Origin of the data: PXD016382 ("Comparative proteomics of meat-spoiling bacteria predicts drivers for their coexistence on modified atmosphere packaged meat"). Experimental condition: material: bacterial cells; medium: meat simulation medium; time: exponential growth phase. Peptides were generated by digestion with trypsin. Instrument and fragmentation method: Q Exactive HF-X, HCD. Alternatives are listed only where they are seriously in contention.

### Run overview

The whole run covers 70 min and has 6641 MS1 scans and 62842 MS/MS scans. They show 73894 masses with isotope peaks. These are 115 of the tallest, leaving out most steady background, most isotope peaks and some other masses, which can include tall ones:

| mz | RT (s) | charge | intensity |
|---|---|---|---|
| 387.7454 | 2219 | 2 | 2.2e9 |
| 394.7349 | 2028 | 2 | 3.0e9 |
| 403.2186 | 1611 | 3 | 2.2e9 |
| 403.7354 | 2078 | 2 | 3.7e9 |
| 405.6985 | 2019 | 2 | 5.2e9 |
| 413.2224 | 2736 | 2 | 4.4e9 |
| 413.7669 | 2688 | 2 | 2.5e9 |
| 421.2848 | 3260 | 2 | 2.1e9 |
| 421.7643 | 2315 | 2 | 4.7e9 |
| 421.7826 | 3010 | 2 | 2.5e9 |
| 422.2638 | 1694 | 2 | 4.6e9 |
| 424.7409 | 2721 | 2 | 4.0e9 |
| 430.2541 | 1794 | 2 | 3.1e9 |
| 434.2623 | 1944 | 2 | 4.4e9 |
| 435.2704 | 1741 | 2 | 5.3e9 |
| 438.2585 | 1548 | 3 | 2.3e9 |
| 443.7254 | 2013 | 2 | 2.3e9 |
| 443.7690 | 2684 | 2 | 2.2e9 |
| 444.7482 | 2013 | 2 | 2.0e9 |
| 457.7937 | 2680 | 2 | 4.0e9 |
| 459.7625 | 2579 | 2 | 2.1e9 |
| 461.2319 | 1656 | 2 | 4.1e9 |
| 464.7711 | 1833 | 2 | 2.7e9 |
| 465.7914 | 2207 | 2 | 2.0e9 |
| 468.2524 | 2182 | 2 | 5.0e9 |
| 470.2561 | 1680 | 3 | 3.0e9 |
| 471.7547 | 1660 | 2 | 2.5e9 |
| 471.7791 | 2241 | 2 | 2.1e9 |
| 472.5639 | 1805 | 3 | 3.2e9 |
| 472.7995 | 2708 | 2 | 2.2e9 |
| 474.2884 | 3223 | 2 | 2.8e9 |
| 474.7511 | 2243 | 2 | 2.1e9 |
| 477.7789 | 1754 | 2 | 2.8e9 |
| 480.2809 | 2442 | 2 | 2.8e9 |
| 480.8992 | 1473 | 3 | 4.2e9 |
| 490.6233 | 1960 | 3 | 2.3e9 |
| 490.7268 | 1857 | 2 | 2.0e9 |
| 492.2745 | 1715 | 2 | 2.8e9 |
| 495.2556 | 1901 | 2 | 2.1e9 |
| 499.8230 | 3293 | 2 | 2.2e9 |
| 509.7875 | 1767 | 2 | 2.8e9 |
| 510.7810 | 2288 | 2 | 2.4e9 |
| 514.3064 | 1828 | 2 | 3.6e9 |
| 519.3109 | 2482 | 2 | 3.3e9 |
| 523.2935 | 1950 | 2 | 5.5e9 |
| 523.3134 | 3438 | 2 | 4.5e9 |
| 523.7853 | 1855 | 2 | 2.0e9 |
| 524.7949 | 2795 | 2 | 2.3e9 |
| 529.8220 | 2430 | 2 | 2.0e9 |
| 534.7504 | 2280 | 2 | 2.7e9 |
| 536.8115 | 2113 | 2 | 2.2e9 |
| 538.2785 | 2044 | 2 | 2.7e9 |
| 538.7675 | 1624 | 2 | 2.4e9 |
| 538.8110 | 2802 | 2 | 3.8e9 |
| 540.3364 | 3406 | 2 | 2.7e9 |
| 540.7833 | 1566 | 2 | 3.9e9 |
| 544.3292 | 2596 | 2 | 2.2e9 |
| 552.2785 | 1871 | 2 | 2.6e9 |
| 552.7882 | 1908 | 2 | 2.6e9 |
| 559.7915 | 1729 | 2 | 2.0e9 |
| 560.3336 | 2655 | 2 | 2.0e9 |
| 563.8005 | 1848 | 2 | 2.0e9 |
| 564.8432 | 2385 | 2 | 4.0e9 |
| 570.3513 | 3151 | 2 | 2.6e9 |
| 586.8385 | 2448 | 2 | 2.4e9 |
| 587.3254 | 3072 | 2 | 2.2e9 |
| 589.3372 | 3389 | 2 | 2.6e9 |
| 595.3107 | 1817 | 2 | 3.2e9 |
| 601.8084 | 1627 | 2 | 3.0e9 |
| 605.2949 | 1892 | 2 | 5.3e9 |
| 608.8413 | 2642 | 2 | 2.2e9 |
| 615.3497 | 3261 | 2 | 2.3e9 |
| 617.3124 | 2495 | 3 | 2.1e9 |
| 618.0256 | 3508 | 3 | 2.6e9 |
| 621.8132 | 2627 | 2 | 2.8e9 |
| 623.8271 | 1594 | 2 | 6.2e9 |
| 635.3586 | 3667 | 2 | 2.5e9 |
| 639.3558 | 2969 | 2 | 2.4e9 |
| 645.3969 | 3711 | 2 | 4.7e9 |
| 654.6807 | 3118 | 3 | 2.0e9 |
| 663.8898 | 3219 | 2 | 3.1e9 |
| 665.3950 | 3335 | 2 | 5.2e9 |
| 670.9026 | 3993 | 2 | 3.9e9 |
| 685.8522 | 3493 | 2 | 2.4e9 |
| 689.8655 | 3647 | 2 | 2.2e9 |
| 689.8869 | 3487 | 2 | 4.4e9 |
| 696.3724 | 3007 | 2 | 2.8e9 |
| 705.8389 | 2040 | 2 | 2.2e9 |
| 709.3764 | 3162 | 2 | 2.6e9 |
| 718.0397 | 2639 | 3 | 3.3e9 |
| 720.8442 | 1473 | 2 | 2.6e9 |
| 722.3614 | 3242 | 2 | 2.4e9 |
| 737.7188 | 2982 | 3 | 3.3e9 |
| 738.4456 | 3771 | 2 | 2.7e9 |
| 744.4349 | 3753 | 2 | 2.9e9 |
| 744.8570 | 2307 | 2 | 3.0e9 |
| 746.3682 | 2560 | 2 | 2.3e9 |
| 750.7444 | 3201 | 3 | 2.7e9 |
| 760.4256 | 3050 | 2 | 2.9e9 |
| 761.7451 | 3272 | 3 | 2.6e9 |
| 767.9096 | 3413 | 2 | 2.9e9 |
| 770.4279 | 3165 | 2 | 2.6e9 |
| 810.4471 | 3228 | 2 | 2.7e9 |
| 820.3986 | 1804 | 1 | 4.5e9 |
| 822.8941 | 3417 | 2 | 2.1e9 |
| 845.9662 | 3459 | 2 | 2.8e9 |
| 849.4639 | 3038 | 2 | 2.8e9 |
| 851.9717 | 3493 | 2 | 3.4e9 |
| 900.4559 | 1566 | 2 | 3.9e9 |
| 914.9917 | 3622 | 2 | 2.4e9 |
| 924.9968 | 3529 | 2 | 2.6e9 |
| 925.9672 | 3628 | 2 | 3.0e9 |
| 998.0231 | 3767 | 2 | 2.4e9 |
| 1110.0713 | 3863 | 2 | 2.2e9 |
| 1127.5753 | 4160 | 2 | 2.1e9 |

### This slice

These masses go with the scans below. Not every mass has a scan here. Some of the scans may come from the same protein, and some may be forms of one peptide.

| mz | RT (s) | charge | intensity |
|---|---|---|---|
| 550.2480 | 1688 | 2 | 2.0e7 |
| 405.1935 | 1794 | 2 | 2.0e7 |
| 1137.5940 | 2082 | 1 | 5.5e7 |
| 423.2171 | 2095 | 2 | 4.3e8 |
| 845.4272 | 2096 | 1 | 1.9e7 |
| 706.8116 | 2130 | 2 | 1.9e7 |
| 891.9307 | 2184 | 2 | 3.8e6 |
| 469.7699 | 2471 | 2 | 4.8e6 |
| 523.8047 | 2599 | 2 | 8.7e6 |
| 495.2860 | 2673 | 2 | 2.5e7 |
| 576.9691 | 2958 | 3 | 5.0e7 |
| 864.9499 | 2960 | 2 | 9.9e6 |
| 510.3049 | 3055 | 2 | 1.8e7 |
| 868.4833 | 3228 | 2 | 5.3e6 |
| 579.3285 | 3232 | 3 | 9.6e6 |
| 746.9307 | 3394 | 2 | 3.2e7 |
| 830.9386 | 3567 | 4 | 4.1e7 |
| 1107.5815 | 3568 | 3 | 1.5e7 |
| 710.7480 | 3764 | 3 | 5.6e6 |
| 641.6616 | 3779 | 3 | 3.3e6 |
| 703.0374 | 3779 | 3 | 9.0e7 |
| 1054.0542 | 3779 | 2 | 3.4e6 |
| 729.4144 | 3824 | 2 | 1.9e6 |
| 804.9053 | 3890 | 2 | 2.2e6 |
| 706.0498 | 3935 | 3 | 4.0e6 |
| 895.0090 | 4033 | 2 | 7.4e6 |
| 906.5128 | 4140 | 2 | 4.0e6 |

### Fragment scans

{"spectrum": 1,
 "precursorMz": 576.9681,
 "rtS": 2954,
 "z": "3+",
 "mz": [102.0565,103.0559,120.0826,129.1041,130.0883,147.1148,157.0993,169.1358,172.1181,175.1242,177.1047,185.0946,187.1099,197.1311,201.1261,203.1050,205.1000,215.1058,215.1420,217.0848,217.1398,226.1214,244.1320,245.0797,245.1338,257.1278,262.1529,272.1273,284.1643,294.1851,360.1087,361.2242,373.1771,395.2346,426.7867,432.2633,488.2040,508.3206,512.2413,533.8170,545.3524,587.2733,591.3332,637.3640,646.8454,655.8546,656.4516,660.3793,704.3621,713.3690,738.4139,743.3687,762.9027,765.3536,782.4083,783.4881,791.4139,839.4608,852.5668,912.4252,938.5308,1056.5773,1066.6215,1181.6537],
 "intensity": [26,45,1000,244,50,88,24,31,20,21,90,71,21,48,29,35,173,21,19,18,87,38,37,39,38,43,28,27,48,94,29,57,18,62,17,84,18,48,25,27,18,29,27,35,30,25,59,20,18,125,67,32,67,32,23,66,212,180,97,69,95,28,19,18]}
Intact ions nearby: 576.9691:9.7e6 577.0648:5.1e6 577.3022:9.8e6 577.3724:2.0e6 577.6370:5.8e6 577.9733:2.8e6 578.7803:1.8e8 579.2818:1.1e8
Potential peptides: {"FGVDEDKVTTELTFK": "firm"}
Source protein: Acyl carrier protein (acpP, A0AAW9JU59)
Fragment assignments:
mz,ion
147.1148,y(1)
294.1851,y(2)
395.2346,y(3)
508.3206,y(4)
637.3640,y(5)
738.4139,y(6)
839.4608,y(7)
938.5308,y(8)
1066.6215,y(9)
533.8170,y(9)++
1181.6537,y(10)
591.3332,y(10)++
655.8546,y(11)++
713.3690,y(12)++
762.9027,y(13)++
791.4139,y(14)++
205.1000,b(2)
129.1041,y(1)-H2O
130.0883,y(1)-NH3
646.8454,y(11)-H2O++
704.3621,y(12)-H2O++
782.4083,y(14)-H2O++
177.1047,a(2)
157.0993,GV internal
185.0946,TT-H2O internal
187.1099,VD-CO internal
197.1311,LT-H2O internal
201.1261,VT internal
203.1050,TT internal
215.1058,VD internal
215.1420,LT internal
217.0848,DE-CO internal
244.1320,DK internal
245.0797,DE internal
272.1273,GVD internal
360.1087,DED internal
373.1771,EDK internal
488.2040,DEDK internal
102.0565,immonium E
120.0826,immonium F

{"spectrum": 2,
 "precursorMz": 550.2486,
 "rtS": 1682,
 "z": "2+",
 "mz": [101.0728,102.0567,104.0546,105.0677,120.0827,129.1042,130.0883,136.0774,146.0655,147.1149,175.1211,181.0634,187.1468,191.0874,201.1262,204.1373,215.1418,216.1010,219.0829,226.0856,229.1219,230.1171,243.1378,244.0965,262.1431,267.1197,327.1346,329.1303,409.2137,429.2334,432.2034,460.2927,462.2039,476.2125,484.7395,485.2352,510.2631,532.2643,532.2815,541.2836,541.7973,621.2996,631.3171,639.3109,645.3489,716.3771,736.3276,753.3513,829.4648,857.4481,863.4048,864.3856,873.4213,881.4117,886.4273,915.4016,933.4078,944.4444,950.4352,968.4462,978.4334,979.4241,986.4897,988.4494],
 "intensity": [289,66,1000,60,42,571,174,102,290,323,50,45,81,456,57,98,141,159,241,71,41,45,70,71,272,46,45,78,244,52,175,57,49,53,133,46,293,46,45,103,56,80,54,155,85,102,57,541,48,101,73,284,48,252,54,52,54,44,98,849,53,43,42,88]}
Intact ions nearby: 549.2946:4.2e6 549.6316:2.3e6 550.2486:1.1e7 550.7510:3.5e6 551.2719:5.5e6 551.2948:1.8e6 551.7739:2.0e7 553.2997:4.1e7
Potential peptides: {"MSQNETFDK": "firm"}
Source protein: Acyl carrier protein (acpP, A0AAW9JU59)
Fragment assignments:
mz,ion
147.1149,y(1)
262.1431,y(2)
409.2137,y(3)
510.2631,y(4)
639.3109,y(5)
753.3513,y(6)
881.4117,y(7)
968.4462,y(8)
219.0829,b(2)
129.1042,y(1)-H2O
130.0883,y(1)-NH3
621.2996,y(5)-H2O
736.3276,y(6)-NH3
863.4048,y(7)-H2O
864.3856,y(7)-NH3
432.2034,y(7)-H2O++
950.4352,y(8)-H2O
476.2125,y(8)-NH3++
329.1303,b(3)-H2O
191.0874,a(2)
216.1010,SQ internal
226.0856,NE-H2O internal
244.0965,NE internal
101.0728,immonium Q
102.0567,immonium E
104.0546,immonium M
120.0827,immonium F

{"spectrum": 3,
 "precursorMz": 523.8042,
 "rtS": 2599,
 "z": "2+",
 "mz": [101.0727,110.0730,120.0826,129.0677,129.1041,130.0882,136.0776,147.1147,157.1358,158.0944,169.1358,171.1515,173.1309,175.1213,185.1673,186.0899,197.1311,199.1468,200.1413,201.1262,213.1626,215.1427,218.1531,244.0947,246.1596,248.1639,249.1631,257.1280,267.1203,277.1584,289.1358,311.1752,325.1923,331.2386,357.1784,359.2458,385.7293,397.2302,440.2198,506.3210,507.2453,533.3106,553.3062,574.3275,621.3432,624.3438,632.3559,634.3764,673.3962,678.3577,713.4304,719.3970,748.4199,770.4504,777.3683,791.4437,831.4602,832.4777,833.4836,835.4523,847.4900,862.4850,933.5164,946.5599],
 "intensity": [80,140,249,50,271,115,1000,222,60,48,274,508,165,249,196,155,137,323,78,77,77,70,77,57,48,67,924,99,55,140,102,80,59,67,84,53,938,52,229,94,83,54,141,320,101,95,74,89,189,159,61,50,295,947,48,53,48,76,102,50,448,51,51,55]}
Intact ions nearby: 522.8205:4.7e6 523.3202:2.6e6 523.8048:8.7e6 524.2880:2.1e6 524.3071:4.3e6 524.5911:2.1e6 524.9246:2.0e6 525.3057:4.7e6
Potential peptides: {"LYPVNELAK": "firm"}
Source protein: ABC transporter permease (RAK27_15625, A0AAW9K2I8)
Fragment assignments:
mz,ion
147.1147,y(1)
218.1531,y(2)
331.2386,y(3)
574.3275,y(5)
673.3962,y(6)
770.4504,y(7)
385.7293,y(7)++
933.5164,y(8)
277.1584,b(2)
129.1041,y(1)-H2O
130.0882,y(1)-NH3
200.1413,y(2)-H2O
201.1262,y(2)-NH3
249.1631,a(2)
169.1358,PV-CO internal
197.1311,PV internal
244.0947,NE internal
311.1752,PVN internal
440.2198,PVNE internal
553.3062,PVNEL internal
624.3438,PVNELA internal
136.0776,immonium Y

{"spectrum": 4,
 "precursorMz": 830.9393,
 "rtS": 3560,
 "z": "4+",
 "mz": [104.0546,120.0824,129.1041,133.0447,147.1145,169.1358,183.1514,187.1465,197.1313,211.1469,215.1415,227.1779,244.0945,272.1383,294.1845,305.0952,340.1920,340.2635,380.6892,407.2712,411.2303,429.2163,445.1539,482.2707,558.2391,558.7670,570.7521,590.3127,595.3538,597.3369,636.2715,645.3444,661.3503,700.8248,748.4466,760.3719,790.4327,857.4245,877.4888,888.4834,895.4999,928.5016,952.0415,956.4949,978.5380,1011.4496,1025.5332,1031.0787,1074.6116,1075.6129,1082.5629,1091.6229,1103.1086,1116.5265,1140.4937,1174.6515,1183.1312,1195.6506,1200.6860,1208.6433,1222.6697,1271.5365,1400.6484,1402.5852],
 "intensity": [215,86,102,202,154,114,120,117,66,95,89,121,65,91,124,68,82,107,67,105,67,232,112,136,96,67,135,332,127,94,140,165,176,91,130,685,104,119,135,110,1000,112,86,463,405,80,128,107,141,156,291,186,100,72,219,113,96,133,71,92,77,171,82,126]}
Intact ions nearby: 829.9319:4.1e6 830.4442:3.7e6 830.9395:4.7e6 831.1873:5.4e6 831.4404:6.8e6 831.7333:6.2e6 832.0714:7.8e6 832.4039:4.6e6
Potential peptides: {"DRPLYDPVC(+57.02)GSGTIPIEAALIGHNIAPGFNR": "firm"}
Source protein: Class I SAM-dependent RNA methyltransferase (RAK27_17705, A0AAW9JYW0)
Fragment assignments:
mz,ion
590.3127,y(5)
661.3503,y(6)
888.4834,y(8)
1025.5332,y(9)
1082.5629,y(10)
1195.6506,y(11)
790.4327,y(15)++
895.4999,y(17)++
597.3369,y(17)+++
952.0415,y(18)++
1031.0787,y(20)++
1103.1086,y(22)++
1183.1312,y(23)++
272.1383,b(2)
645.3444,b(5)
760.3719,b(6)
380.6892,b(6)++
857.4245,b(7)
429.2163,b(7)++
956.4949,b(8)
1116.5265,b(9)
558.7670,b(9)++
1400.6484,b(13)-H2O
700.8248,b(13)-H2O++
928.5016,a(8)
169.1358,PV-CO internal
183.1514,PL-CO internal
187.1465,TI-CO internal
197.1313,PV internal
211.1469,PL internal
215.1415,TI internal
227.1779,LI internal
305.0952,C(+57.02)GS internal
340.1920,PIE internal
411.2303,PIEA internal
482.2707,PIEAA internal
558.2391,PVC(+57.02)GSG internal
595.3538,PIEAAL internal
120.0824,immonium F
133.0447,immonium C(cam)

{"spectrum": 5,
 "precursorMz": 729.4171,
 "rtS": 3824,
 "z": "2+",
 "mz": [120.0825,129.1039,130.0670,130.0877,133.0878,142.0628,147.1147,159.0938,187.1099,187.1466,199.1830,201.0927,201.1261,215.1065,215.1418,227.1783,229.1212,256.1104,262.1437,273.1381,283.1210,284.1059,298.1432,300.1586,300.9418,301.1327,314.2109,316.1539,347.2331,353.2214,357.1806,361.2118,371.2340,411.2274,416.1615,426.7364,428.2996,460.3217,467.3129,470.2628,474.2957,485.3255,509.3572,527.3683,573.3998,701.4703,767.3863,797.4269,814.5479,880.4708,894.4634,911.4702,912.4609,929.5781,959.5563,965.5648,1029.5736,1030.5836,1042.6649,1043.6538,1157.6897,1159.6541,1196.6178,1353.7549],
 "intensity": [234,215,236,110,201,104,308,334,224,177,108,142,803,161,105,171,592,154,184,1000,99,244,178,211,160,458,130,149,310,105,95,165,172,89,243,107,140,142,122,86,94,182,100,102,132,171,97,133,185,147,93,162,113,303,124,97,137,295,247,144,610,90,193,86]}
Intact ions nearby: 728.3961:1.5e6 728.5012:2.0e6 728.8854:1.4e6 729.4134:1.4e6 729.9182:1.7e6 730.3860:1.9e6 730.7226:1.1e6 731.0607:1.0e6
Potential peptides: {"NWDLDIQLLSLK": "firm"}
Source protein: ABC transporter permease (RAK27_15625, A0AAW9K2I8)
Fragment assignments:
mz,ion
147.1147,y(1)
347.2331,y(3)
460.3217,y(4)
573.3998,y(5)
701.4703,y(6)
814.5479,y(7)
929.5781,y(8)
1042.6649,y(9)
1157.6897,y(10)
301.1327,b(2)
416.1615,b(3)
129.1039,y(1)-H2O
130.0877,y(1)-NH3
283.1210,b(2)-H2O
284.1059,b(2)-NH3
273.1381,a(2)
314.2109,LLS internal
357.1806,DIQ internal
470.2628,LDIQ internal
159.0938,immonium W

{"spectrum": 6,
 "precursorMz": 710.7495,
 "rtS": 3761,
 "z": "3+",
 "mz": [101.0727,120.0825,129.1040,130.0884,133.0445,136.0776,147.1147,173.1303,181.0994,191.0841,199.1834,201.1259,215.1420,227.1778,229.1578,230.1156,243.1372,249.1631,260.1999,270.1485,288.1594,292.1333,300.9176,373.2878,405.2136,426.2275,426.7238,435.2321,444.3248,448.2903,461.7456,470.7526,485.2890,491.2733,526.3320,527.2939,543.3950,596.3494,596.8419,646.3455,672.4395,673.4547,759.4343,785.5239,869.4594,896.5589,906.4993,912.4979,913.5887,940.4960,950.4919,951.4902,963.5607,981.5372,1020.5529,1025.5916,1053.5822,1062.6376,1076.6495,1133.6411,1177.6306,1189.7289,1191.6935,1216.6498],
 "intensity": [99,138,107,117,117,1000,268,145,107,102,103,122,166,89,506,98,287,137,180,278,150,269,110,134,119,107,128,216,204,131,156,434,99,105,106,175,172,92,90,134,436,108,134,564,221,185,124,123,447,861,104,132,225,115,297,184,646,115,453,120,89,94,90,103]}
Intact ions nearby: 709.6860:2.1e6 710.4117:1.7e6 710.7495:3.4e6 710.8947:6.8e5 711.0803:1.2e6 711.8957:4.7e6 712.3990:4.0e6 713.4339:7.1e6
Potential peptides: {"NTRLPETGALYQLEVALLK as its M+1 isotope": "firm"}
Source protein: Class I SAM-dependent RNA methyltransferase (RAK27_17705, A0AAW9JYW0)
Fragment assignments:
mz,ion
147.1147,y(1)
260.1999,y(2)
373.2878,y(3)
444.3248,y(4)
543.3950,y(5)
672.4395,y(6)
785.5239,y(7)
913.5887,y(8)
1076.6495,y(9)
1189.7289,y(10)
485.2890,b(4)
869.4594,b(8)
435.2321,b(8)++
940.4960,b(9)
470.7526,b(9)++
1053.5822,b(10)
527.2939,b(10)++
1216.6498,b(11)
129.1040,y(1)-H2O
130.0884,y(1)-NH3
896.5589,y(8)-NH3
448.2903,y(8)-H2O++
426.2275,b(8)-H2O++
426.7238,b(8)-NH3++
461.7456,b(9)-H2O++
912.4979,a(9)
1025.5916,a(10)
199.1834,LL-CO internal
215.1420,LE-CO internal
227.1778,LL internal
230.1156,TGA internal
243.1372,LE internal
292.1333,YQ internal
101.0727,immonium Q
136.0776,immonium Y

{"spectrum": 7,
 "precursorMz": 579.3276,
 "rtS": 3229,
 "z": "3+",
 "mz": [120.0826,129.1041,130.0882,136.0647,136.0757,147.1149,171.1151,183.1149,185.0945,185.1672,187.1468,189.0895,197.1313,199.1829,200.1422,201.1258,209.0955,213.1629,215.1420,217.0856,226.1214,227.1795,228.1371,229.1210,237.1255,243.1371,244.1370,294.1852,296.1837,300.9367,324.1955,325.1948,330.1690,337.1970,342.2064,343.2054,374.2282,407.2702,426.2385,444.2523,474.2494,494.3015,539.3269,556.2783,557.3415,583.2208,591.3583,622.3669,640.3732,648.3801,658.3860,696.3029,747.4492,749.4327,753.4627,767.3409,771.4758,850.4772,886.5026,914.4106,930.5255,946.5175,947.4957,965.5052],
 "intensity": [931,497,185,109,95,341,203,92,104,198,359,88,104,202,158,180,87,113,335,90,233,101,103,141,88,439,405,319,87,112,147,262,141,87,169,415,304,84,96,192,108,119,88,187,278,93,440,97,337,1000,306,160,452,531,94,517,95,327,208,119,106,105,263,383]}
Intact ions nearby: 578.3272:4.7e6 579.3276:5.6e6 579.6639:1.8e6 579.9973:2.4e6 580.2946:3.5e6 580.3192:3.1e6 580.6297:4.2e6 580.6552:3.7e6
Potential peptides: {"DKVTITLDTTGPSLFK": "tentative", "DKVTLTLDTTGPSLFK": "tentative"}
These differ only by I and L, which have the same mass.
Source protein: Class I SAM-dependent RNA methyltransferase (RAK27_17705, A0AAW9JYW0)
Fragment assignments (top candidate):
mz,ion
147.1149,y(1)
294.1852,y(2)
407.2702,y(3)
494.3015,y(4)
591.3583,y(5)
296.1837,y(5)++
648.3801,y(6)
749.4327,y(7)
850.4772,y(8)
965.5052,y(9)
343.2054,b(3)
444.2523,b(4)
557.3415,b(5)
658.3860,b(6)
771.4758,b(7)
886.5026,b(8)
129.1041,y(1)-H2O
130.0882,y(1)-NH3
947.4957,y(9)-H2O
474.2494,y(9)-H2O++
226.1214,b(2)-H2O
325.1948,b(3)-H2O
426.2385,b(4)-H2O
539.3269,b(5)-H2O
640.3732,b(6)-H2O
753.4627,b(7)-H2O
183.1149,VT-H2O internal
185.0945,PS internal
187.1468,TI-CO internal
189.0895,DT-CO internal
197.1313,TI-H2O internal
201.1258,VT internal
215.1420,TI internal
217.0856,DT internal
229.1210,LD internal
330.1690,TLD internal
120.0826,immonium F

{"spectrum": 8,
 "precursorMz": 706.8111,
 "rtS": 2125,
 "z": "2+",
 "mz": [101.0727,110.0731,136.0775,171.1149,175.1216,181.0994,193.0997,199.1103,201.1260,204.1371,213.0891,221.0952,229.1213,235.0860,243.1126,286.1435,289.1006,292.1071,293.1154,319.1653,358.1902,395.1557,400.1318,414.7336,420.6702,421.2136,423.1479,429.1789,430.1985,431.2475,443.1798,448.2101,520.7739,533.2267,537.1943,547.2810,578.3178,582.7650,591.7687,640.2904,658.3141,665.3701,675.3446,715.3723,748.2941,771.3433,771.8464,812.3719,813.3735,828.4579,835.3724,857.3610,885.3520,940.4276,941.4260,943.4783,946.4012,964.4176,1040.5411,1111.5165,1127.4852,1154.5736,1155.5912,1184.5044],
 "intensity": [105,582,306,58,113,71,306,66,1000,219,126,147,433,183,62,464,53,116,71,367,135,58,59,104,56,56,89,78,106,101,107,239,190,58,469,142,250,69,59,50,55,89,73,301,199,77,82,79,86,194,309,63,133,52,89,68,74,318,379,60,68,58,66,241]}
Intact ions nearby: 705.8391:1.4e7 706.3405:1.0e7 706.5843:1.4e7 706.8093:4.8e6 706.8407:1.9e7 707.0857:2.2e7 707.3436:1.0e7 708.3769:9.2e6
Potential peptides: {"DLGYEC(+57.02)QVEN(+0.98)GK": "firm"}
Source protein: Class I SAM-dependent RNA methyltransferase (RAK27_17705, A0AAW9JYW0)
Fragment assignments:
mz,ion
204.1371,y(2)
319.1653,y(3)
448.2101,y(4)
547.2810,y(5)
675.3446,y(6)
835.3724,y(7)
964.4176,y(8)
1127.4852,y(9)
1184.5044,y(10)
229.1213,b(2)
286.1435,b(3)
430.1985,y(4)-H2O
658.3141,y(6)-NH3
946.4012,y(8)-H2O
640.2904,y(11)-H2O++
201.1260,a(2)
171.1149,LG internal
193.0997,GY-CO internal
221.0952,GY internal
289.1006,C(+57.02)Q internal
293.1154,YE internal
101.0727,immonium Q
136.0775,immonium Y

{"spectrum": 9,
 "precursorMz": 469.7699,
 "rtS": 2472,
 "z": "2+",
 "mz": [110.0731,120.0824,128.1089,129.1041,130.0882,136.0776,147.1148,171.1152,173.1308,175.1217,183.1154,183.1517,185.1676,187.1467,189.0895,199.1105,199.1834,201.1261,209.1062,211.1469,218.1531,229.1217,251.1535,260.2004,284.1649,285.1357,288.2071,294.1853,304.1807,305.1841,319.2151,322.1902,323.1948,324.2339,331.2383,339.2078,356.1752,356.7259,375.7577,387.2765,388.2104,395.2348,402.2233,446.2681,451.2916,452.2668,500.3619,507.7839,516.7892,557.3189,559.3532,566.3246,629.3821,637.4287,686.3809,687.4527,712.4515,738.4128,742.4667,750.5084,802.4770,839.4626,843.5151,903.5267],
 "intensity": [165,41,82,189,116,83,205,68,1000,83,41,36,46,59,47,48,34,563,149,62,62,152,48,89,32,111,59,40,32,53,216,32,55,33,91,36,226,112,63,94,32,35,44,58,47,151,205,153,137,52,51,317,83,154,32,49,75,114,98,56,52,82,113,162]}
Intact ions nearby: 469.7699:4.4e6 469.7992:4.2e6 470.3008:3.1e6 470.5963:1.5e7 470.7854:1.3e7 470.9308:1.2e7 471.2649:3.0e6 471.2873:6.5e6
Against scan 1, this peptide measures about 790.36 Da lighter. The peaks in common include that scan's y(1), y(2), y(3), y(6) and y(7).
Potential peptides: {"VTTELTFK": "firm"}
Source protein: Acyl carrier protein (acpP, A0AAW9JU59)
Fragment assignments:
mz,ion
147.1148,y(1)
294.1853,y(2)
395.2348,y(3)
738.4128,y(6)
839.4626,y(7)
201.1261,b(2)
129.1041,y(1)-H2O
130.0882,y(1)-NH3
183.1154,b(2)-H2O
284.1649,b(3)-H2O
173.1308,a(2)
120.0824,immonium F

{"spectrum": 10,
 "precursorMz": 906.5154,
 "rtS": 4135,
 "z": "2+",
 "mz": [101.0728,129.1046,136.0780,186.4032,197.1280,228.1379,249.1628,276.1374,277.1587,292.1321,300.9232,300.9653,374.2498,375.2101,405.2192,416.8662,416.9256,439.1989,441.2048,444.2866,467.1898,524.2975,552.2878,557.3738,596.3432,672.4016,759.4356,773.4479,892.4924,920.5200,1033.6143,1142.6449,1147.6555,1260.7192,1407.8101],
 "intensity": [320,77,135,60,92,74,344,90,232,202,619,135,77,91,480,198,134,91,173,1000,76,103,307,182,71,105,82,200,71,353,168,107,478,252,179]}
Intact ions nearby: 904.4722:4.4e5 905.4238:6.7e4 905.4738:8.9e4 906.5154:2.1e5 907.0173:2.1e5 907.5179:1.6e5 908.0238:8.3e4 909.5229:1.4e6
Potential peptides: {"IYQFINLFTDIPSLK": "firm"}
Source protein: ABC transporter permease (RAK27_15625, A0AAW9K2I8)
Fragment assignments:
mz,ion
444.2866,y(4)
557.3738,y(5)
672.4016,y(6)
773.4479,y(7)
920.5200,y(8)
1033.6143,y(9)
1147.6555,y(10)
1407.8101,y(12)
277.1587,b(2)
405.2192,b(3)
552.2878,b(4)
129.1046,y(1)-H2O
759.4356,y(13)-H2O++
249.1628,a(2)
524.2975,a(4)
228.1379,IN internal
276.1374,QF internal
292.1321,YQ internal
375.2101,FIN internal
101.0728,immonium Q
136.0780,immonium Y

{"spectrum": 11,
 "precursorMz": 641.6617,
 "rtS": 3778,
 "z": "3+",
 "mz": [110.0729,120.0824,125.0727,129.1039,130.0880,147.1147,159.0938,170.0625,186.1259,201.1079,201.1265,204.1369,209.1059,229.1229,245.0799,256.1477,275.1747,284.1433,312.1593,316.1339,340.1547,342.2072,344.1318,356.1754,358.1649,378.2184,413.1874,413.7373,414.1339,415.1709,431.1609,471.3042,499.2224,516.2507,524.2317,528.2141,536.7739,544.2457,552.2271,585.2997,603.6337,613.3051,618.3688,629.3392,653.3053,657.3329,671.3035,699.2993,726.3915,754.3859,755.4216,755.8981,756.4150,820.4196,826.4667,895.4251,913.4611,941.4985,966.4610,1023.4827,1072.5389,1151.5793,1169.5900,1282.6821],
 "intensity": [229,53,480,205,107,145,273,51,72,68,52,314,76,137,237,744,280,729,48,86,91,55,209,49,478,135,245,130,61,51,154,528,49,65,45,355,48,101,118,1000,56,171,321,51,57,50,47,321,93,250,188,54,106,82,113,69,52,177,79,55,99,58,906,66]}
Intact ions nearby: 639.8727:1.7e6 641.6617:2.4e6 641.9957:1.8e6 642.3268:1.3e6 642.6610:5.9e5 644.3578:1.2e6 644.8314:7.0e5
Potential peptides: {"PWEDLLPMDAHFPVAGK": "firm"}
Source protein: Class I SAM-dependent RNA methyltransferase (RAK27_17705, A0AAW9JYW0)
Fragment assignments:
mz,ion
147.1147,y(1)
204.1369,y(2)
275.1747,y(3)
618.3688,y(6)
378.2184,y(7)++
826.4667,y(8)
413.7373,y(8)++
941.4985,y(9)
1072.5389,y(10)
536.7739,y(10)++
1169.5900,y(11)
585.2997,y(11)++
1282.6821,y(12)
755.8981,y(14)++
820.4196,y(15)++
913.4611,y(16)++
284.1433,b(2)
413.1874,b(3)
528.2141,b(4)
754.3859,b(6)
653.3053,b(11)++
129.1039,y(1)-H2O
130.0880,y(1)-NH3
186.1259,y(2)-H2O
1151.5793,y(11)-H2O
256.1477,a(2)
726.3915,a(6)
201.1265,DL-CO internal
209.1059,AH internal
229.1229,DL internal
245.0799,ED internal
316.1339,WE internal
340.1547,EDL-H2O internal
342.2072,DLL internal
344.1318,PMD internal
356.1754,AHF internal
358.1649,EDL internal
415.1709,PMDA internal
431.1609,WED internal
544.2457,WEDL internal
552.2271,PMDAH internal
699.2993,PMDAHF internal
110.0729,immonium H
120.0824,immonium F
159.0938,immonium W

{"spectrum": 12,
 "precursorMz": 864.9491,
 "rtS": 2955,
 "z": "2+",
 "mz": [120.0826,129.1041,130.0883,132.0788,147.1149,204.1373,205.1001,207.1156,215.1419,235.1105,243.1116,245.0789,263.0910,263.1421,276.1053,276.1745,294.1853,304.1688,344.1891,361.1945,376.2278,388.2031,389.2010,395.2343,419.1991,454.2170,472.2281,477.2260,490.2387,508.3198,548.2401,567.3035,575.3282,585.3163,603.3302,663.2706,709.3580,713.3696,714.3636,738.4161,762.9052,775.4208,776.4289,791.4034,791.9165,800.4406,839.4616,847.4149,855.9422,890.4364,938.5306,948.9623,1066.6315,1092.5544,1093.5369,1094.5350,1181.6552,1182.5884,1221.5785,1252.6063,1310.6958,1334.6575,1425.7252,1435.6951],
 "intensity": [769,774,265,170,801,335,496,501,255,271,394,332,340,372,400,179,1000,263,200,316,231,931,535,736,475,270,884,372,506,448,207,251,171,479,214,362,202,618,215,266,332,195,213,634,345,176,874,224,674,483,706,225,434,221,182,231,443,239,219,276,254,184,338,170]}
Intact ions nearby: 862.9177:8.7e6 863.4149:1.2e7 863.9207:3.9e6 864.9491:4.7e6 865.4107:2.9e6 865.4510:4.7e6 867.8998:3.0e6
The same neutral mass as scan 1, in a different charge state and at about the same time. Shared peaks include scan 1's y(6), y(7), y(8), y(9), y(10), y(12)++, y(13)++ and y(14)++.
Potential peptides: {"FGVDEDKVTTELTFK": "firm"}
Source protein: Acyl carrier protein (acpP, A0AAW9JU59)
Fragment assignments:
mz,ion
147.1149,y(1)
294.1853,y(2)
395.2343,y(3)
508.3198,y(4)
738.4161,y(6)
839.4616,y(7)
938.5306,y(8)
1066.6315,y(9)
1181.6552,y(10)
1310.6958,y(11)
1425.7252,y(12)
713.3696,y(12)++
762.9052,y(13)++
791.4034,y(14)++
205.1001,b(2)
304.1688,b(3)
419.1991,b(4)
548.2401,b(5)
663.2706,b(6)
890.4364,b(8)
1221.5785,b(11)
1334.6575,b(12)
1435.6951,b(13)
129.1041,y(1)-H2O
130.0883,y(1)-NH3
709.3580,b(13)-H2O++
276.1745,a(3)
855.9422,prec-H2O++
215.1419,LT internal
245.0789,DE internal
120.0826,immonium F

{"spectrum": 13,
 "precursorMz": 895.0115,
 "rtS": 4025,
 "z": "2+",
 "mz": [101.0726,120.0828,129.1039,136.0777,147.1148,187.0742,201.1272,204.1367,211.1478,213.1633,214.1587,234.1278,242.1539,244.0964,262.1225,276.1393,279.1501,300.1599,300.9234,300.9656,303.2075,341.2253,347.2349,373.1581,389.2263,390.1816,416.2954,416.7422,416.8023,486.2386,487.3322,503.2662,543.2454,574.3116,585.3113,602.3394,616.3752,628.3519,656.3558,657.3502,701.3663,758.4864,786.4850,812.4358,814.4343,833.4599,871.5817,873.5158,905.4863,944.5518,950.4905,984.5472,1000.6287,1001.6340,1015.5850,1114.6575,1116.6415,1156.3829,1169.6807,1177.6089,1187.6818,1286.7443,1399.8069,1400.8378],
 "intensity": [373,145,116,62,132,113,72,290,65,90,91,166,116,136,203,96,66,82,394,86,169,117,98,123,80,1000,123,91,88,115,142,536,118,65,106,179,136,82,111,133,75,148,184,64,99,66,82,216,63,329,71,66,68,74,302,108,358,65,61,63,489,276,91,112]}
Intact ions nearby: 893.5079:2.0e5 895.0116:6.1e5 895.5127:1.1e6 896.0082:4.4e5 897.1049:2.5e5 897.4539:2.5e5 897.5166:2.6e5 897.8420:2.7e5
Potential peptides: {"NFQLVATAASGIEALVGK": "firm"}
Source protein: Class I SAM-dependent RNA methyltransferase (RAK27_17705, A0AAW9JYW0)
Fragment assignments:
mz,ion
147.1148,y(1)
204.1367,y(2)
303.2075,y(3)
416.2954,y(4)
487.3322,y(5)
616.3752,y(6)
786.4850,y(8)
873.5158,y(9)
944.5518,y(10)
1015.5850,y(11)
1116.6415,y(12)
1187.6818,y(13)
1286.7443,y(14)
262.1225,b(2)
390.1816,b(3)
503.2662,b(4)
602.3394,b(5)
129.1039,y(1)-H2O
1169.6807,y(13)-H2O
373.1581,b(3)-NH3
486.2386,b(4)-NH3
585.3113,b(5)-NH3
656.3558,b(6)-NH3
234.1278,a(2)
213.1633,LV internal
214.1587,QL-CO internal
242.1539,QL internal
276.1393,FQ internal
300.1599,GIE internal
341.2253,QLV internal
389.2263,FQL internal
101.0726,immonium Q
120.0828,immonium F

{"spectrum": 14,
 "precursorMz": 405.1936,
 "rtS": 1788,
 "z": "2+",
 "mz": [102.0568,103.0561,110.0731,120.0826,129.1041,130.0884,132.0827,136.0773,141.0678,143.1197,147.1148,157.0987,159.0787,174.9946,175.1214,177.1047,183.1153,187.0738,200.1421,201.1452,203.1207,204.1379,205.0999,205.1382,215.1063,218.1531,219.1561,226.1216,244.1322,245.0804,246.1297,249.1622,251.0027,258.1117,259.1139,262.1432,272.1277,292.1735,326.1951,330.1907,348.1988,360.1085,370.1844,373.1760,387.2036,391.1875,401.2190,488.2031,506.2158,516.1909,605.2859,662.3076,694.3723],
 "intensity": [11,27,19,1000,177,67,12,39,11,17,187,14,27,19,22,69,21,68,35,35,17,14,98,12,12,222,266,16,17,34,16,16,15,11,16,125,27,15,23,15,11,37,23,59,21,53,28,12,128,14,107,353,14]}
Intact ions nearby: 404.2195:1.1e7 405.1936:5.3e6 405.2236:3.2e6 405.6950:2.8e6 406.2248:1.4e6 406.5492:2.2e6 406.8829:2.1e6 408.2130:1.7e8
Compared with scan 1, the neutral mass is about 919.51 Da lighter. Recurring here: that scan's b(2) and y(1). Moved by the same mass: scan 1's y(10) to 262.1432 (y(2) here).
Potential peptides: {"FGVDEDK": "firm"}
Source protein: Acyl carrier protein (acpP, A0AAW9JU59)
Fragment assignments:
mz,ion
147.1148,y(1)
262.1432,y(2)
391.1875,y(3)
506.2158,y(4)
605.2859,y(5)
662.3076,y(6)
205.0999,b(2)
129.1041,y(1)-H2O
130.0884,y(1)-NH3
244.1322,y(2)-H2O
373.1760,y(3)-H2O
488.2031,y(4)-H2O
177.1047,a(2)
157.0987,GV internal
215.1063,VD internal
245.0804,DE internal
272.1277,GVD internal
360.1085,DED internal
102.0568,immonium E
120.0826,immonium F

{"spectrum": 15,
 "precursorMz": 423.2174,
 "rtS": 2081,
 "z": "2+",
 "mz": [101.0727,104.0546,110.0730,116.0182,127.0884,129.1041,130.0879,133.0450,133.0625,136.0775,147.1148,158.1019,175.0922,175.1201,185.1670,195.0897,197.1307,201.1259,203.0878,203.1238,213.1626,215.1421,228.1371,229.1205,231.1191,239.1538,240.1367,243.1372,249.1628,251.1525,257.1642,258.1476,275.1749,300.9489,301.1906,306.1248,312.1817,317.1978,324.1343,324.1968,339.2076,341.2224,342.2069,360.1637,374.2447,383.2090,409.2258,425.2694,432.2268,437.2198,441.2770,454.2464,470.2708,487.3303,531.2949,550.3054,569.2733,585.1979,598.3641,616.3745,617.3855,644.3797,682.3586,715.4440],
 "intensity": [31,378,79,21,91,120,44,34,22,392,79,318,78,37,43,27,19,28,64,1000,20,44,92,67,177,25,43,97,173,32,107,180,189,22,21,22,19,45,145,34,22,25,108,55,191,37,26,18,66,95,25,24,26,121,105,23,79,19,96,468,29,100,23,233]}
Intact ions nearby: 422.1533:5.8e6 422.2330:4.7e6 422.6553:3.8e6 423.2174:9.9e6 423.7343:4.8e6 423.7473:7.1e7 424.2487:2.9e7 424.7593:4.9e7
Potential peptides: {"YIDAHLN": "firm"}
Source protein: Acyl carrier protein (acpP, A0AAW9JU59)
Fragment assignments:
mz,ion
133.0625,y(1)
383.2090,y(3)
454.2464,y(4)
569.2733,y(5)
682.3586,y(6)
228.1371,y(2)-H2O
229.1205,y(2)-NH3
437.2198,y(4)-NH3
249.1628,a(2)
110.0730,immonium H
136.0775,immonium Y
Likely also present: MVEIVQK, charge 2, m/z 423.75; its peaks: y(1) 147.1148, b(2) 231.1191, y(2) 275.1749, b(3) 360.1637, y(3) 374.2447, y(4) 487.3303, y(5) 616.3745, y(6) 715.4440

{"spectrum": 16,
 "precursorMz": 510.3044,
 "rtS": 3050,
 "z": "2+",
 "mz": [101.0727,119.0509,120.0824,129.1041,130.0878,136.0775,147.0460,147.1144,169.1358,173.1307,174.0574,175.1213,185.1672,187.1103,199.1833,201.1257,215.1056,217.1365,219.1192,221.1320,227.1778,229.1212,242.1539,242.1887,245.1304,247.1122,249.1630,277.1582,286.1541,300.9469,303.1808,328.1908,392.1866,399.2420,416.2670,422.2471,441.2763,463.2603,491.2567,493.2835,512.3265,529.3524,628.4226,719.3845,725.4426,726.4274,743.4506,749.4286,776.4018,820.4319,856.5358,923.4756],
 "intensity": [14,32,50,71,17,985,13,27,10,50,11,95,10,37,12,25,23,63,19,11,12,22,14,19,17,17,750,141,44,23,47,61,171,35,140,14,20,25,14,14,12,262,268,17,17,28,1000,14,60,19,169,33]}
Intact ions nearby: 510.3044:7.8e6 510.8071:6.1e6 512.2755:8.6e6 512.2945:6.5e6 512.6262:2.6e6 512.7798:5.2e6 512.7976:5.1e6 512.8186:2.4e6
Potential peptides: {"YLDVLLQR": "firm"}
Source protein: ABC transporter permease (RAK27_15625, A0AAW9K2I8)
Fragment assignments:
mz,ion
175.1213,y(1)
303.1808,y(2)
416.2670,y(3)
529.3524,y(4)
628.4226,y(5)
743.4506,y(6)
856.5358,y(7)
277.1582,b(2)
392.1866,b(3)
491.2567,b(4)
286.1541,y(2)-NH3
399.2420,y(3)-NH3
512.3265,y(4)-NH3
725.4426,y(6)-H2O
726.4274,y(6)-NH3
249.1630,a(2)
463.2603,a(4)
187.1103,DV-CO internal
199.1833,LL-CO internal
201.1257,LD-CO internal
215.1056,DV internal
227.1778,LL internal
229.1212,LD internal
242.1539,LQ internal
328.1908,LDV internal
441.2763,LDVL internal
101.0727,immonium Q
136.0775,immonium Y

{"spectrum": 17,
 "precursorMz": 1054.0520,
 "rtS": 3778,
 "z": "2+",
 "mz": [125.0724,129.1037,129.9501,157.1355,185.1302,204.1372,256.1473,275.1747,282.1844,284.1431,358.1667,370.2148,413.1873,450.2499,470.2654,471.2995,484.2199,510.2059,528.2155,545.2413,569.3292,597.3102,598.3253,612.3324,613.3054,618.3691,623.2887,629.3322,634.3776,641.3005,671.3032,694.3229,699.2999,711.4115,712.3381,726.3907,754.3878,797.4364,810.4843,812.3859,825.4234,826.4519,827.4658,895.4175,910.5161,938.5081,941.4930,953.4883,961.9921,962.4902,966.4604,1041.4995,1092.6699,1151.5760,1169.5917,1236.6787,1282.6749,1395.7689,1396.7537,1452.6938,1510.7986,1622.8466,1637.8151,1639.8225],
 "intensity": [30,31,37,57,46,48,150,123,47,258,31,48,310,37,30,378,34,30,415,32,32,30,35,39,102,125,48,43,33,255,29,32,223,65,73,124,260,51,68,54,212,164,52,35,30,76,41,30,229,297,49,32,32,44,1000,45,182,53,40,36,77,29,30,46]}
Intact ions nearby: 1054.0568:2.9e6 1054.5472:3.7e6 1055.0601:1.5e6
Relative to scan 11, the neutral mass is about 184.13 Da heavier. The two peak together, so the shorter may have broken off the longer in the ion source. Shared peaks include that scan's y(2), y(3), y(6), y(9), y(11) and y(12). Moved by the same mass: that scan's b(3) to 597.3102 (b(5) here), b(4) to 712.3381 (b(6) here), b(6) to 938.5081 (b(8) here).
Potential peptides: {"ALPWEDLLPMDAHFPVAGK": "firm"}
Source protein: Class I SAM-dependent RNA methyltransferase (RAK27_17705, A0AAW9JYW0)
Fragment assignments:
mz,ion
204.1372,y(2)
275.1747,y(3)
471.2995,y(5)
618.3691,y(6)
941.4930,y(9)
1169.5917,y(11)
1282.6749,y(12)
1395.7689,y(13)
1510.7986,y(14)
1639.8225,y(15)
961.9921,y(17)++
185.1302,b(2)
282.1844,b(3)
597.3102,b(5)
712.3381,b(6)
825.4234,b(7)
938.5081,b(8)
129.1037,y(1)-H2O
1151.5760,y(11)-H2O
450.2499,b(4)-H2O
694.3229,b(6)-H2O
157.1355,a(2)
910.5161,a(8)
256.1473,PW-CO internal
284.1431,PW internal
358.1667,EDL internal
413.1873,PWE internal
528.2155,PWED internal
641.3005,PWEDL internal
699.2999,PMDAHF internal
754.3878,PWEDLL internal
962.4902,y(17)++ 13C

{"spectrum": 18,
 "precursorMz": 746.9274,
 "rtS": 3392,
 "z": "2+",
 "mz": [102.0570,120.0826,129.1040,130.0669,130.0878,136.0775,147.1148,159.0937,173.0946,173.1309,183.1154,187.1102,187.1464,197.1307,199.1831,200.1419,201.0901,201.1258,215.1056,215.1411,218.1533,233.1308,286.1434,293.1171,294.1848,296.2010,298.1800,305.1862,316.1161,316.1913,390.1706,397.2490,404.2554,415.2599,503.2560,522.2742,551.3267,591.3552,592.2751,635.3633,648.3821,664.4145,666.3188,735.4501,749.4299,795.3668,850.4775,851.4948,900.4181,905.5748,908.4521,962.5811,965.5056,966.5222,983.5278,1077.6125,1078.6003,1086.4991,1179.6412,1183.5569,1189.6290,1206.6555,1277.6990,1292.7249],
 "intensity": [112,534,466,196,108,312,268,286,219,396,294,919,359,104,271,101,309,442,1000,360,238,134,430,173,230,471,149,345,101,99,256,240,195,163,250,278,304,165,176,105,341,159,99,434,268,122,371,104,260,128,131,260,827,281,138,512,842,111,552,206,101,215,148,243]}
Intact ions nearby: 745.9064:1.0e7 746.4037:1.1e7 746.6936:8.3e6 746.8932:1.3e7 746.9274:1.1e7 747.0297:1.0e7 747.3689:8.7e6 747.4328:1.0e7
Potential peptides: {"VTITLDTTGPSLFK": "tentative", "VTLTLDTTGPSLFK": "tentative"}
These differ only by I and L, which have the same mass.
Source protein: Class I SAM-dependent RNA methyltransferase (RAK27_17705, A0AAW9JYW0)
Fragment assignments (top candidate):
mz,ion
147.1148,y(1)
294.1848,y(2)
591.3552,y(5)
648.3821,y(6)
749.4299,y(7)
850.4775,y(8)
965.5056,y(9)
1078.6003,y(10)
1179.6412,y(11)
1292.7249,y(12)
201.1258,b(2)
415.2599,b(4)
129.1040,y(1)-H2O
130.0878,y(1)-NH3
183.1154,b(2)-H2O
296.2010,b(3)-H2O
397.2490,b(4)-H2O
173.1309,a(2)
298.1800,PSL internal
316.1913,TIT internal
120.0826,immonium F

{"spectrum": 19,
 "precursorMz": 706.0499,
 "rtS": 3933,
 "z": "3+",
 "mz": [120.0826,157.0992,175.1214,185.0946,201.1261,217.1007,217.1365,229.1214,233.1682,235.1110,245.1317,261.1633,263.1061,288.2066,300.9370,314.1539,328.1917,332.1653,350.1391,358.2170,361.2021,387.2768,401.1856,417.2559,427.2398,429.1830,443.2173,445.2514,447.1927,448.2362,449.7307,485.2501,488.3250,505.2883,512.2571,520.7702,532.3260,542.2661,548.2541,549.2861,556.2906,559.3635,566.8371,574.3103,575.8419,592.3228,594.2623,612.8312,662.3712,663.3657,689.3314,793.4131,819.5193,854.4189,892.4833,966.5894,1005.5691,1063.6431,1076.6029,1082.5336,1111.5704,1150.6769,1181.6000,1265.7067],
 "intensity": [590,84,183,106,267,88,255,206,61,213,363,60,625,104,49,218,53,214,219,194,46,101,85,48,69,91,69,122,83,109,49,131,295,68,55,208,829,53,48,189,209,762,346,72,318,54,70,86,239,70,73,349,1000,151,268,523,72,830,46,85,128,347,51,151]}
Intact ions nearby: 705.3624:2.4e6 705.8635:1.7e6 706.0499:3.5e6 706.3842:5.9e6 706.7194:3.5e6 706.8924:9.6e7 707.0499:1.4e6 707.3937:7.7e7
Potential peptides: {"GGAPLKENMAAALVMLTSWR": "firm"}
Source protein: Class I SAM-dependent RNA methyltransferase (RAK27_17705, A0AAW9JYW0)
Fragment assignments:
mz,ion
175.1214,y(1)
361.2021,y(2)
448.2362,y(3)
549.2861,y(4)
662.3712,y(5)
793.4131,y(6)
892.4833,y(7)
1005.5691,y(8)
1076.6029,y(9)
449.7307,b(9)++
485.2501,b(10)++
520.7702,b(11)++
1111.5704,b(12)
556.2906,b(12)++
612.8312,b(13)++
512.2571,b(11)-NH3++
Likely also present: DIVDLFMDSGLGK, charge 2, m/z 705.36; its peaks: b(2) 229.1214, b(3) 328.1917, b(4) 443.2173, y(8) 854.4189, y(10) 1082.5336, y(11) 1181.6000

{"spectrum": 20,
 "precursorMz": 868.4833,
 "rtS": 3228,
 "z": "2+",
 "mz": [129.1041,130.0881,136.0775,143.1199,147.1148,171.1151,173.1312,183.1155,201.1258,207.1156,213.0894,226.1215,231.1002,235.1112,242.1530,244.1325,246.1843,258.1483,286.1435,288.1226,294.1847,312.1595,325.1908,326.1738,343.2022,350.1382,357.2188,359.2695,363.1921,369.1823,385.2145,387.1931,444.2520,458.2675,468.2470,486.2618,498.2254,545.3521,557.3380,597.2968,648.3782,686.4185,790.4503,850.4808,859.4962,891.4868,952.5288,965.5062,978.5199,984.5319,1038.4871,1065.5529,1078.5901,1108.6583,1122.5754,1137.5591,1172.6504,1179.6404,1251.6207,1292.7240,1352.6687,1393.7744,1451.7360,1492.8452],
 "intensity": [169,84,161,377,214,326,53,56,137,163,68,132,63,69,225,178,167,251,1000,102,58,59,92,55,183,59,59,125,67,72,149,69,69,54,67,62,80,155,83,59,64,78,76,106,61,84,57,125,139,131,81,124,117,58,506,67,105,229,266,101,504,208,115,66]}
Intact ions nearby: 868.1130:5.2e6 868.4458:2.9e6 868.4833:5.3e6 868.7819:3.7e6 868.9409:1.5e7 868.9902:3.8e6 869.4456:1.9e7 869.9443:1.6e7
Potential peptides: {"DKVTITLDTTGPSLFK": "tentative", "DKVTLTLDTTGPSLFK": "tentative"}
These differ only by I and L, which have the same mass.
Source protein: Class I SAM-dependent RNA methyltransferase (RAK27_17705, A0AAW9JYW0)
Fragment assignments (top candidate):
mz,ion
147.1148,y(1)
294.1847,y(2)
648.3782,y(6)
850.4808,y(8)
965.5062,y(9)
1078.5901,y(10)
1179.6404,y(11)
1292.7240,y(12)
1393.7744,y(13)
1492.8452,y(14)
244.1325,b(2)
343.2022,b(3)
444.2520,b(4)
557.3380,b(5)
129.1041,y(1)-H2O
130.0881,y(1)-NH3
226.1215,b(2)-H2O
325.1908,b(3)-H2O
326.1738,b(3)-NH3

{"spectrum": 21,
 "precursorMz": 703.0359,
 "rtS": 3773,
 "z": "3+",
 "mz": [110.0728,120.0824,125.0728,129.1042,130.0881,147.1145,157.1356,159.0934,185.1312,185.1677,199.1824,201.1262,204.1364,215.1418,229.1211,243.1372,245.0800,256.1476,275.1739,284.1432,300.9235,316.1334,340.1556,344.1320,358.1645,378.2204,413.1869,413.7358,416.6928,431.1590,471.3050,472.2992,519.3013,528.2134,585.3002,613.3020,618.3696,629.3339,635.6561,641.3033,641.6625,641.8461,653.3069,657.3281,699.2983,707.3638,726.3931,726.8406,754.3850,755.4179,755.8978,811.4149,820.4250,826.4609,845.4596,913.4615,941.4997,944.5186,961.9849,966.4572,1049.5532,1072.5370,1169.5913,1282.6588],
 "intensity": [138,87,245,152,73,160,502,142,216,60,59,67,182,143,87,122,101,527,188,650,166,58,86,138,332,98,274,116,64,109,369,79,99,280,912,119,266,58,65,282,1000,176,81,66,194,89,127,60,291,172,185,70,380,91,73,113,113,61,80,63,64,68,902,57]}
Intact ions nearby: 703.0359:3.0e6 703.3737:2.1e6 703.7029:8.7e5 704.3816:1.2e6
The same neutral mass as scan 17, at another charge and at about the same time. The peaks in common include that scan's y(2), y(3), y(5), y(6), y(9), y(11), y(12) and y(17)++.
Potential peptides: {"ALPWEDLLPMDAHFPVAGK": "firm"}
Source protein: Class I SAM-dependent RNA methyltransferase (RAK27_17705, A0AAW9JYW0)
Fragment assignments:
mz,ion
147.1145,y(1)
204.1364,y(2)
275.1739,y(3)
471.3050,y(5)
618.3696,y(6)
755.4179,y(7)
378.2204,y(7)++
826.4609,y(8)
413.7358,y(8)++
941.4997,y(9)
1072.5370,y(10)
1169.5913,y(11)
585.3002,y(11)++
1282.6588,y(12)
641.8461,y(12)++
755.8978,y(14)++
820.4250,y(15)++
913.4615,y(16)++
961.9849,y(17)++
641.6625,y(17)+++
185.1312,b(2)
129.1042,y(1)-H2O
130.0881,y(1)-NH3
811.4149,y(15)-H2O++
157.1356,a(2)
201.1262,DL-CO internal
229.1211,DL internal
245.0800,ED internal
256.1476,PW-CO internal
284.1432,PW internal
316.1334,WE internal
340.1556,EDL-H2O internal
344.1320,PMD internal
358.1645,EDL internal
413.1869,PWE internal
431.1590,WED internal
528.2134,PWED internal
641.3033,PWEDL internal
699.2983,PMDAHF internal
754.3850,PWEDLL internal
110.0728,immonium H
120.0824,immonium F
159.0934,immonium W

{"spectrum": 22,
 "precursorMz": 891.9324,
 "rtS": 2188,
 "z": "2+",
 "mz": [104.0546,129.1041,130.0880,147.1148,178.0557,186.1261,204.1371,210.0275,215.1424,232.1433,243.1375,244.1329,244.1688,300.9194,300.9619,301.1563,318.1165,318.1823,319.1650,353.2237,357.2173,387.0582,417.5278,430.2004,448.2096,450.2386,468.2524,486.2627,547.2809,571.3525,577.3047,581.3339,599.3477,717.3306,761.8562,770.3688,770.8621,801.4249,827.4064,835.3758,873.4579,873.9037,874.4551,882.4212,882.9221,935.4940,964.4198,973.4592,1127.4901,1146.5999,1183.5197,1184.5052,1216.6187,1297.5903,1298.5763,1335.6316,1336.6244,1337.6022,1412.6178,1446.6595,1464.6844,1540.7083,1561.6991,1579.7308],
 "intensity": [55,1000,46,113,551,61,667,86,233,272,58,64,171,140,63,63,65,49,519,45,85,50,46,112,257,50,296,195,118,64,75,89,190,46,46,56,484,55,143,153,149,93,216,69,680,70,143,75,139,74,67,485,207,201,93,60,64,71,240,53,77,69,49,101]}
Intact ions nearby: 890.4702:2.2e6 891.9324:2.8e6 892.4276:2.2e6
Against scan 8, the neutral mass is about 370.24 Da heavier. The peaks in common include that scan's y(2), y(3), y(4), y(5), y(7), y(8), y(9) and y(10).
Potential peptides: {"EIKDLGYEC(+57.02)QVEN(+0.98)GK": "firm"}
Source protein: Class I SAM-dependent RNA methyltransferase (RAK27_17705, A0AAW9JYW0)
Fragment assignments:
mz,ion
147.1148,y(1)
204.1371,y(2)
319.1650,y(3)
448.2096,y(4)
547.2809,y(5)
835.3758,y(7)
964.4198,y(8)
1127.4901,y(9)
1184.5052,y(10)
1297.5903,y(11)
1412.6178,y(12)
1540.7083,y(13)
770.8621,y(13)++
827.4064,y(14)++
243.1375,b(2)
486.2627,b(4)
599.3477,b(5)
1335.6316,b(11)
1464.6844,b(12)
129.1041,y(1)-H2O
130.0880,y(1)-NH3
186.1261,y(2)-H2O
301.1563,y(3)-H2O
430.2004,y(4)-H2O
761.8562,y(13)-H2O++
353.2237,b(3)-H2O
468.2524,b(4)-H2O
581.3339,b(5)-H2O
801.4249,b(7)-H2O
1561.6991,b(13)-H2O
215.1424,a(2)
571.3525,a(5)
882.9221,prec-H2O++
244.1329,KD internal
357.2173,IKD internal
1336.6244,b(11) 13C

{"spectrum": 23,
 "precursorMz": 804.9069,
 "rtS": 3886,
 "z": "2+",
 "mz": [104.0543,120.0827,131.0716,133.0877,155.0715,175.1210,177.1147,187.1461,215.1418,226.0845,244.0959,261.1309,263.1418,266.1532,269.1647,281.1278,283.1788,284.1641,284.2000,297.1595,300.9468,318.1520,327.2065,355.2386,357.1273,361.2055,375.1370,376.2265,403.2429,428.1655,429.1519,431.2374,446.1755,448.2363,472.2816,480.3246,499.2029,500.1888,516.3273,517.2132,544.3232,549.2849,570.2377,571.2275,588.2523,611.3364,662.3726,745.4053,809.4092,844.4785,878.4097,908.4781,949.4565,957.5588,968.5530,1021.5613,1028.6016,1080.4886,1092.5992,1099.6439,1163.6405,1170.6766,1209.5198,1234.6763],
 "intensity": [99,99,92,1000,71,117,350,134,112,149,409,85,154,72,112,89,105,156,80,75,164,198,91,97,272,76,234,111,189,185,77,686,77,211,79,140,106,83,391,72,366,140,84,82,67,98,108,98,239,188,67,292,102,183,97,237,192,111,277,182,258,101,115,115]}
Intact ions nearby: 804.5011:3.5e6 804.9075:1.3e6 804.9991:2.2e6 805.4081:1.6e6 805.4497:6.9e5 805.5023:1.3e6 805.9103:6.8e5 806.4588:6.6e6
Against scan 19, this peptide measures about 507.33 Da lighter. Shared peaks include scan 19's y(1), y(2), y(3), y(4) and y(5).
Potential peptides: {"ENMAAALVM(+15.99)LTSWR": "firm"}
Source protein: Class I SAM-dependent RNA methyltransferase (RAK27_17705, A0AAW9JYW0)
Fragment assignments:
mz,ion
175.1210,y(1)
361.2055,y(2)
448.2363,y(3)
549.2849,y(4)
662.3726,y(5)
809.4092,y(6)
908.4781,y(7)
1021.5613,y(8)
1092.5992,y(9)
1163.6405,y(10)
1234.6763,y(11)
244.0959,b(2)
375.1370,b(3)
446.1755,b(4)
517.2132,b(5)
588.2523,b(6)
745.4053,y(6)-CH4SO
844.4785,y(7)-CH4SO
957.5588,y(8)-CH4SO
1028.6016,y(9)-CH4SO
1099.6439,y(10)-CH4SO
1170.6766,y(11)-CH4SO
226.0845,b(2)-H2O
357.1273,b(3)-H2O
428.1655,b(4)-H2O
429.1519,b(4)-NH3
499.2029,b(5)-H2O
500.1888,b(5)-NH3
570.2377,b(6)-H2O
571.2275,b(6)-NH3
284.2000,ALV internal
327.2065,AAAL internal
355.2386,AALV internal
431.2374,ALVM(+15.99) internal
104.0543,immonium M

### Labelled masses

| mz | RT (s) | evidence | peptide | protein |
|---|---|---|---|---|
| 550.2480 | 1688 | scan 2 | MSQNETFDK | acpP |
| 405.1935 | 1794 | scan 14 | FGVDEDK | acpP |
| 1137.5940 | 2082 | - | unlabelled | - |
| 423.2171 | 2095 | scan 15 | YIDAHLN | acpP |
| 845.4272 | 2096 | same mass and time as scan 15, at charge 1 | YIDAHLN | acpP |
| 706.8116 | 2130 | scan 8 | DLGYEC(+57.02)QVEN(+0.98)GK | Class I SAM-dependent RNA methyltransferase (A0AAW9JYW0) |
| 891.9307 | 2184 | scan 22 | EIKDLGYEC(+57.02)QVEN(+0.98)GK | Class I SAM-dependent RNA methyltransferase (A0AAW9JYW0) |
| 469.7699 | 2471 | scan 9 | VTTELTFK | acpP |
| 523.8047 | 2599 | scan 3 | LYPVNELAK | ABC transporter permease (A0AAW9K2I8) |
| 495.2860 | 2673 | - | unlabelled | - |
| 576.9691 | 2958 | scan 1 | FGVDEDKVTTELTFK | acpP |
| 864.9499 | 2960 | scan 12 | FGVDEDKVTTELTFK | acpP |
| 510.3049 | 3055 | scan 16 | YLDVLLQR | ABC transporter permease (A0AAW9K2I8) |
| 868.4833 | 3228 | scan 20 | DKVTITLDTTGPSLFK (I or L uncertain) | Class I SAM-dependent RNA methyltransferase (A0AAW9JYW0) |
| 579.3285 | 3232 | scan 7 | DKVTITLDTTGPSLFK (I or L uncertain) | Class I SAM-dependent RNA methyltransferase (A0AAW9JYW0) |
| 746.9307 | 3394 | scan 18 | VTITLDTTGPSLFK (I or L uncertain) | Class I SAM-dependent RNA methyltransferase (A0AAW9JYW0) |
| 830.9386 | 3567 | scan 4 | DRPLYDPVC(+57.02)GSGTIPIEAALIGHNIAPGFNR | Class I SAM-dependent RNA methyltransferase (A0AAW9JYW0) |
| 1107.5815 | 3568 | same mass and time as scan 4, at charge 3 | DRPLYDPVC(+57.02)GSGTIPIEAALIGHNIAPGFNR | Class I SAM-dependent RNA methyltransferase (A0AAW9JYW0) |
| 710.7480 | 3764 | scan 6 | NTRLPETGALYQLEVALLK as its M+1 isotope | Class I SAM-dependent RNA methyltransferase (A0AAW9JYW0) |
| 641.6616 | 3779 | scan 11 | PWEDLLPMDAHFPVAGK | Class I SAM-dependent RNA methyltransferase (A0AAW9JYW0) |
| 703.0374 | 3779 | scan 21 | ALPWEDLLPMDAHFPVAGK | Class I SAM-dependent RNA methyltransferase (A0AAW9JYW0) |
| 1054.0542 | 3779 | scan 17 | ALPWEDLLPMDAHFPVAGK | Class I SAM-dependent RNA methyltransferase (A0AAW9JYW0) |
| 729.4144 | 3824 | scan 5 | NWDLDIQLLSLK | ABC transporter permease (A0AAW9K2I8) |
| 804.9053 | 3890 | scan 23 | ENMAAALVM(+15.99)LTSWR | Class I SAM-dependent RNA methyltransferase (A0AAW9JYW0) |
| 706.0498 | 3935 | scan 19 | GGAPLKENMAAALVMLTSWR | Class I SAM-dependent RNA methyltransferase (A0AAW9JYW0) |
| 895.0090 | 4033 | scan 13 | NFQLVATAASGIEALVGK | Class I SAM-dependent RNA methyltransferase (A0AAW9JYW0) |
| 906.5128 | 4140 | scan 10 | IYQFINLFTDIPSLK | ABC transporter permease (A0AAW9K2I8) |

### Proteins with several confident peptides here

- Scans 1, 2, 9, 12, 14 and 15: 5 peptides of Acyl carrier protein (acpP, A0AAW9JU59). These scans cover residues 1-9, 18-32 and 74-80 of its 80 residues.
- Scans 3, 5, 10 and 16: 4 peptides of ABC transporter permease (RAK27_15625, A0AAW9K2I8). These scans cover residues 148-159, 232-246, 254-261 and 338-346 of its 410 residues.
- Scans 4, 6, 7, 8, 11, 13, 17, 18, 19, 20, 21, 22 and 23: 11 peptides of Class I SAM-dependent RNA methyltransferase (RAK27_17705, A0AAW9JYW0). These scans cover residues 3-35, 79-97, 128-162, 170-189 and 191-221 of its 384 residues.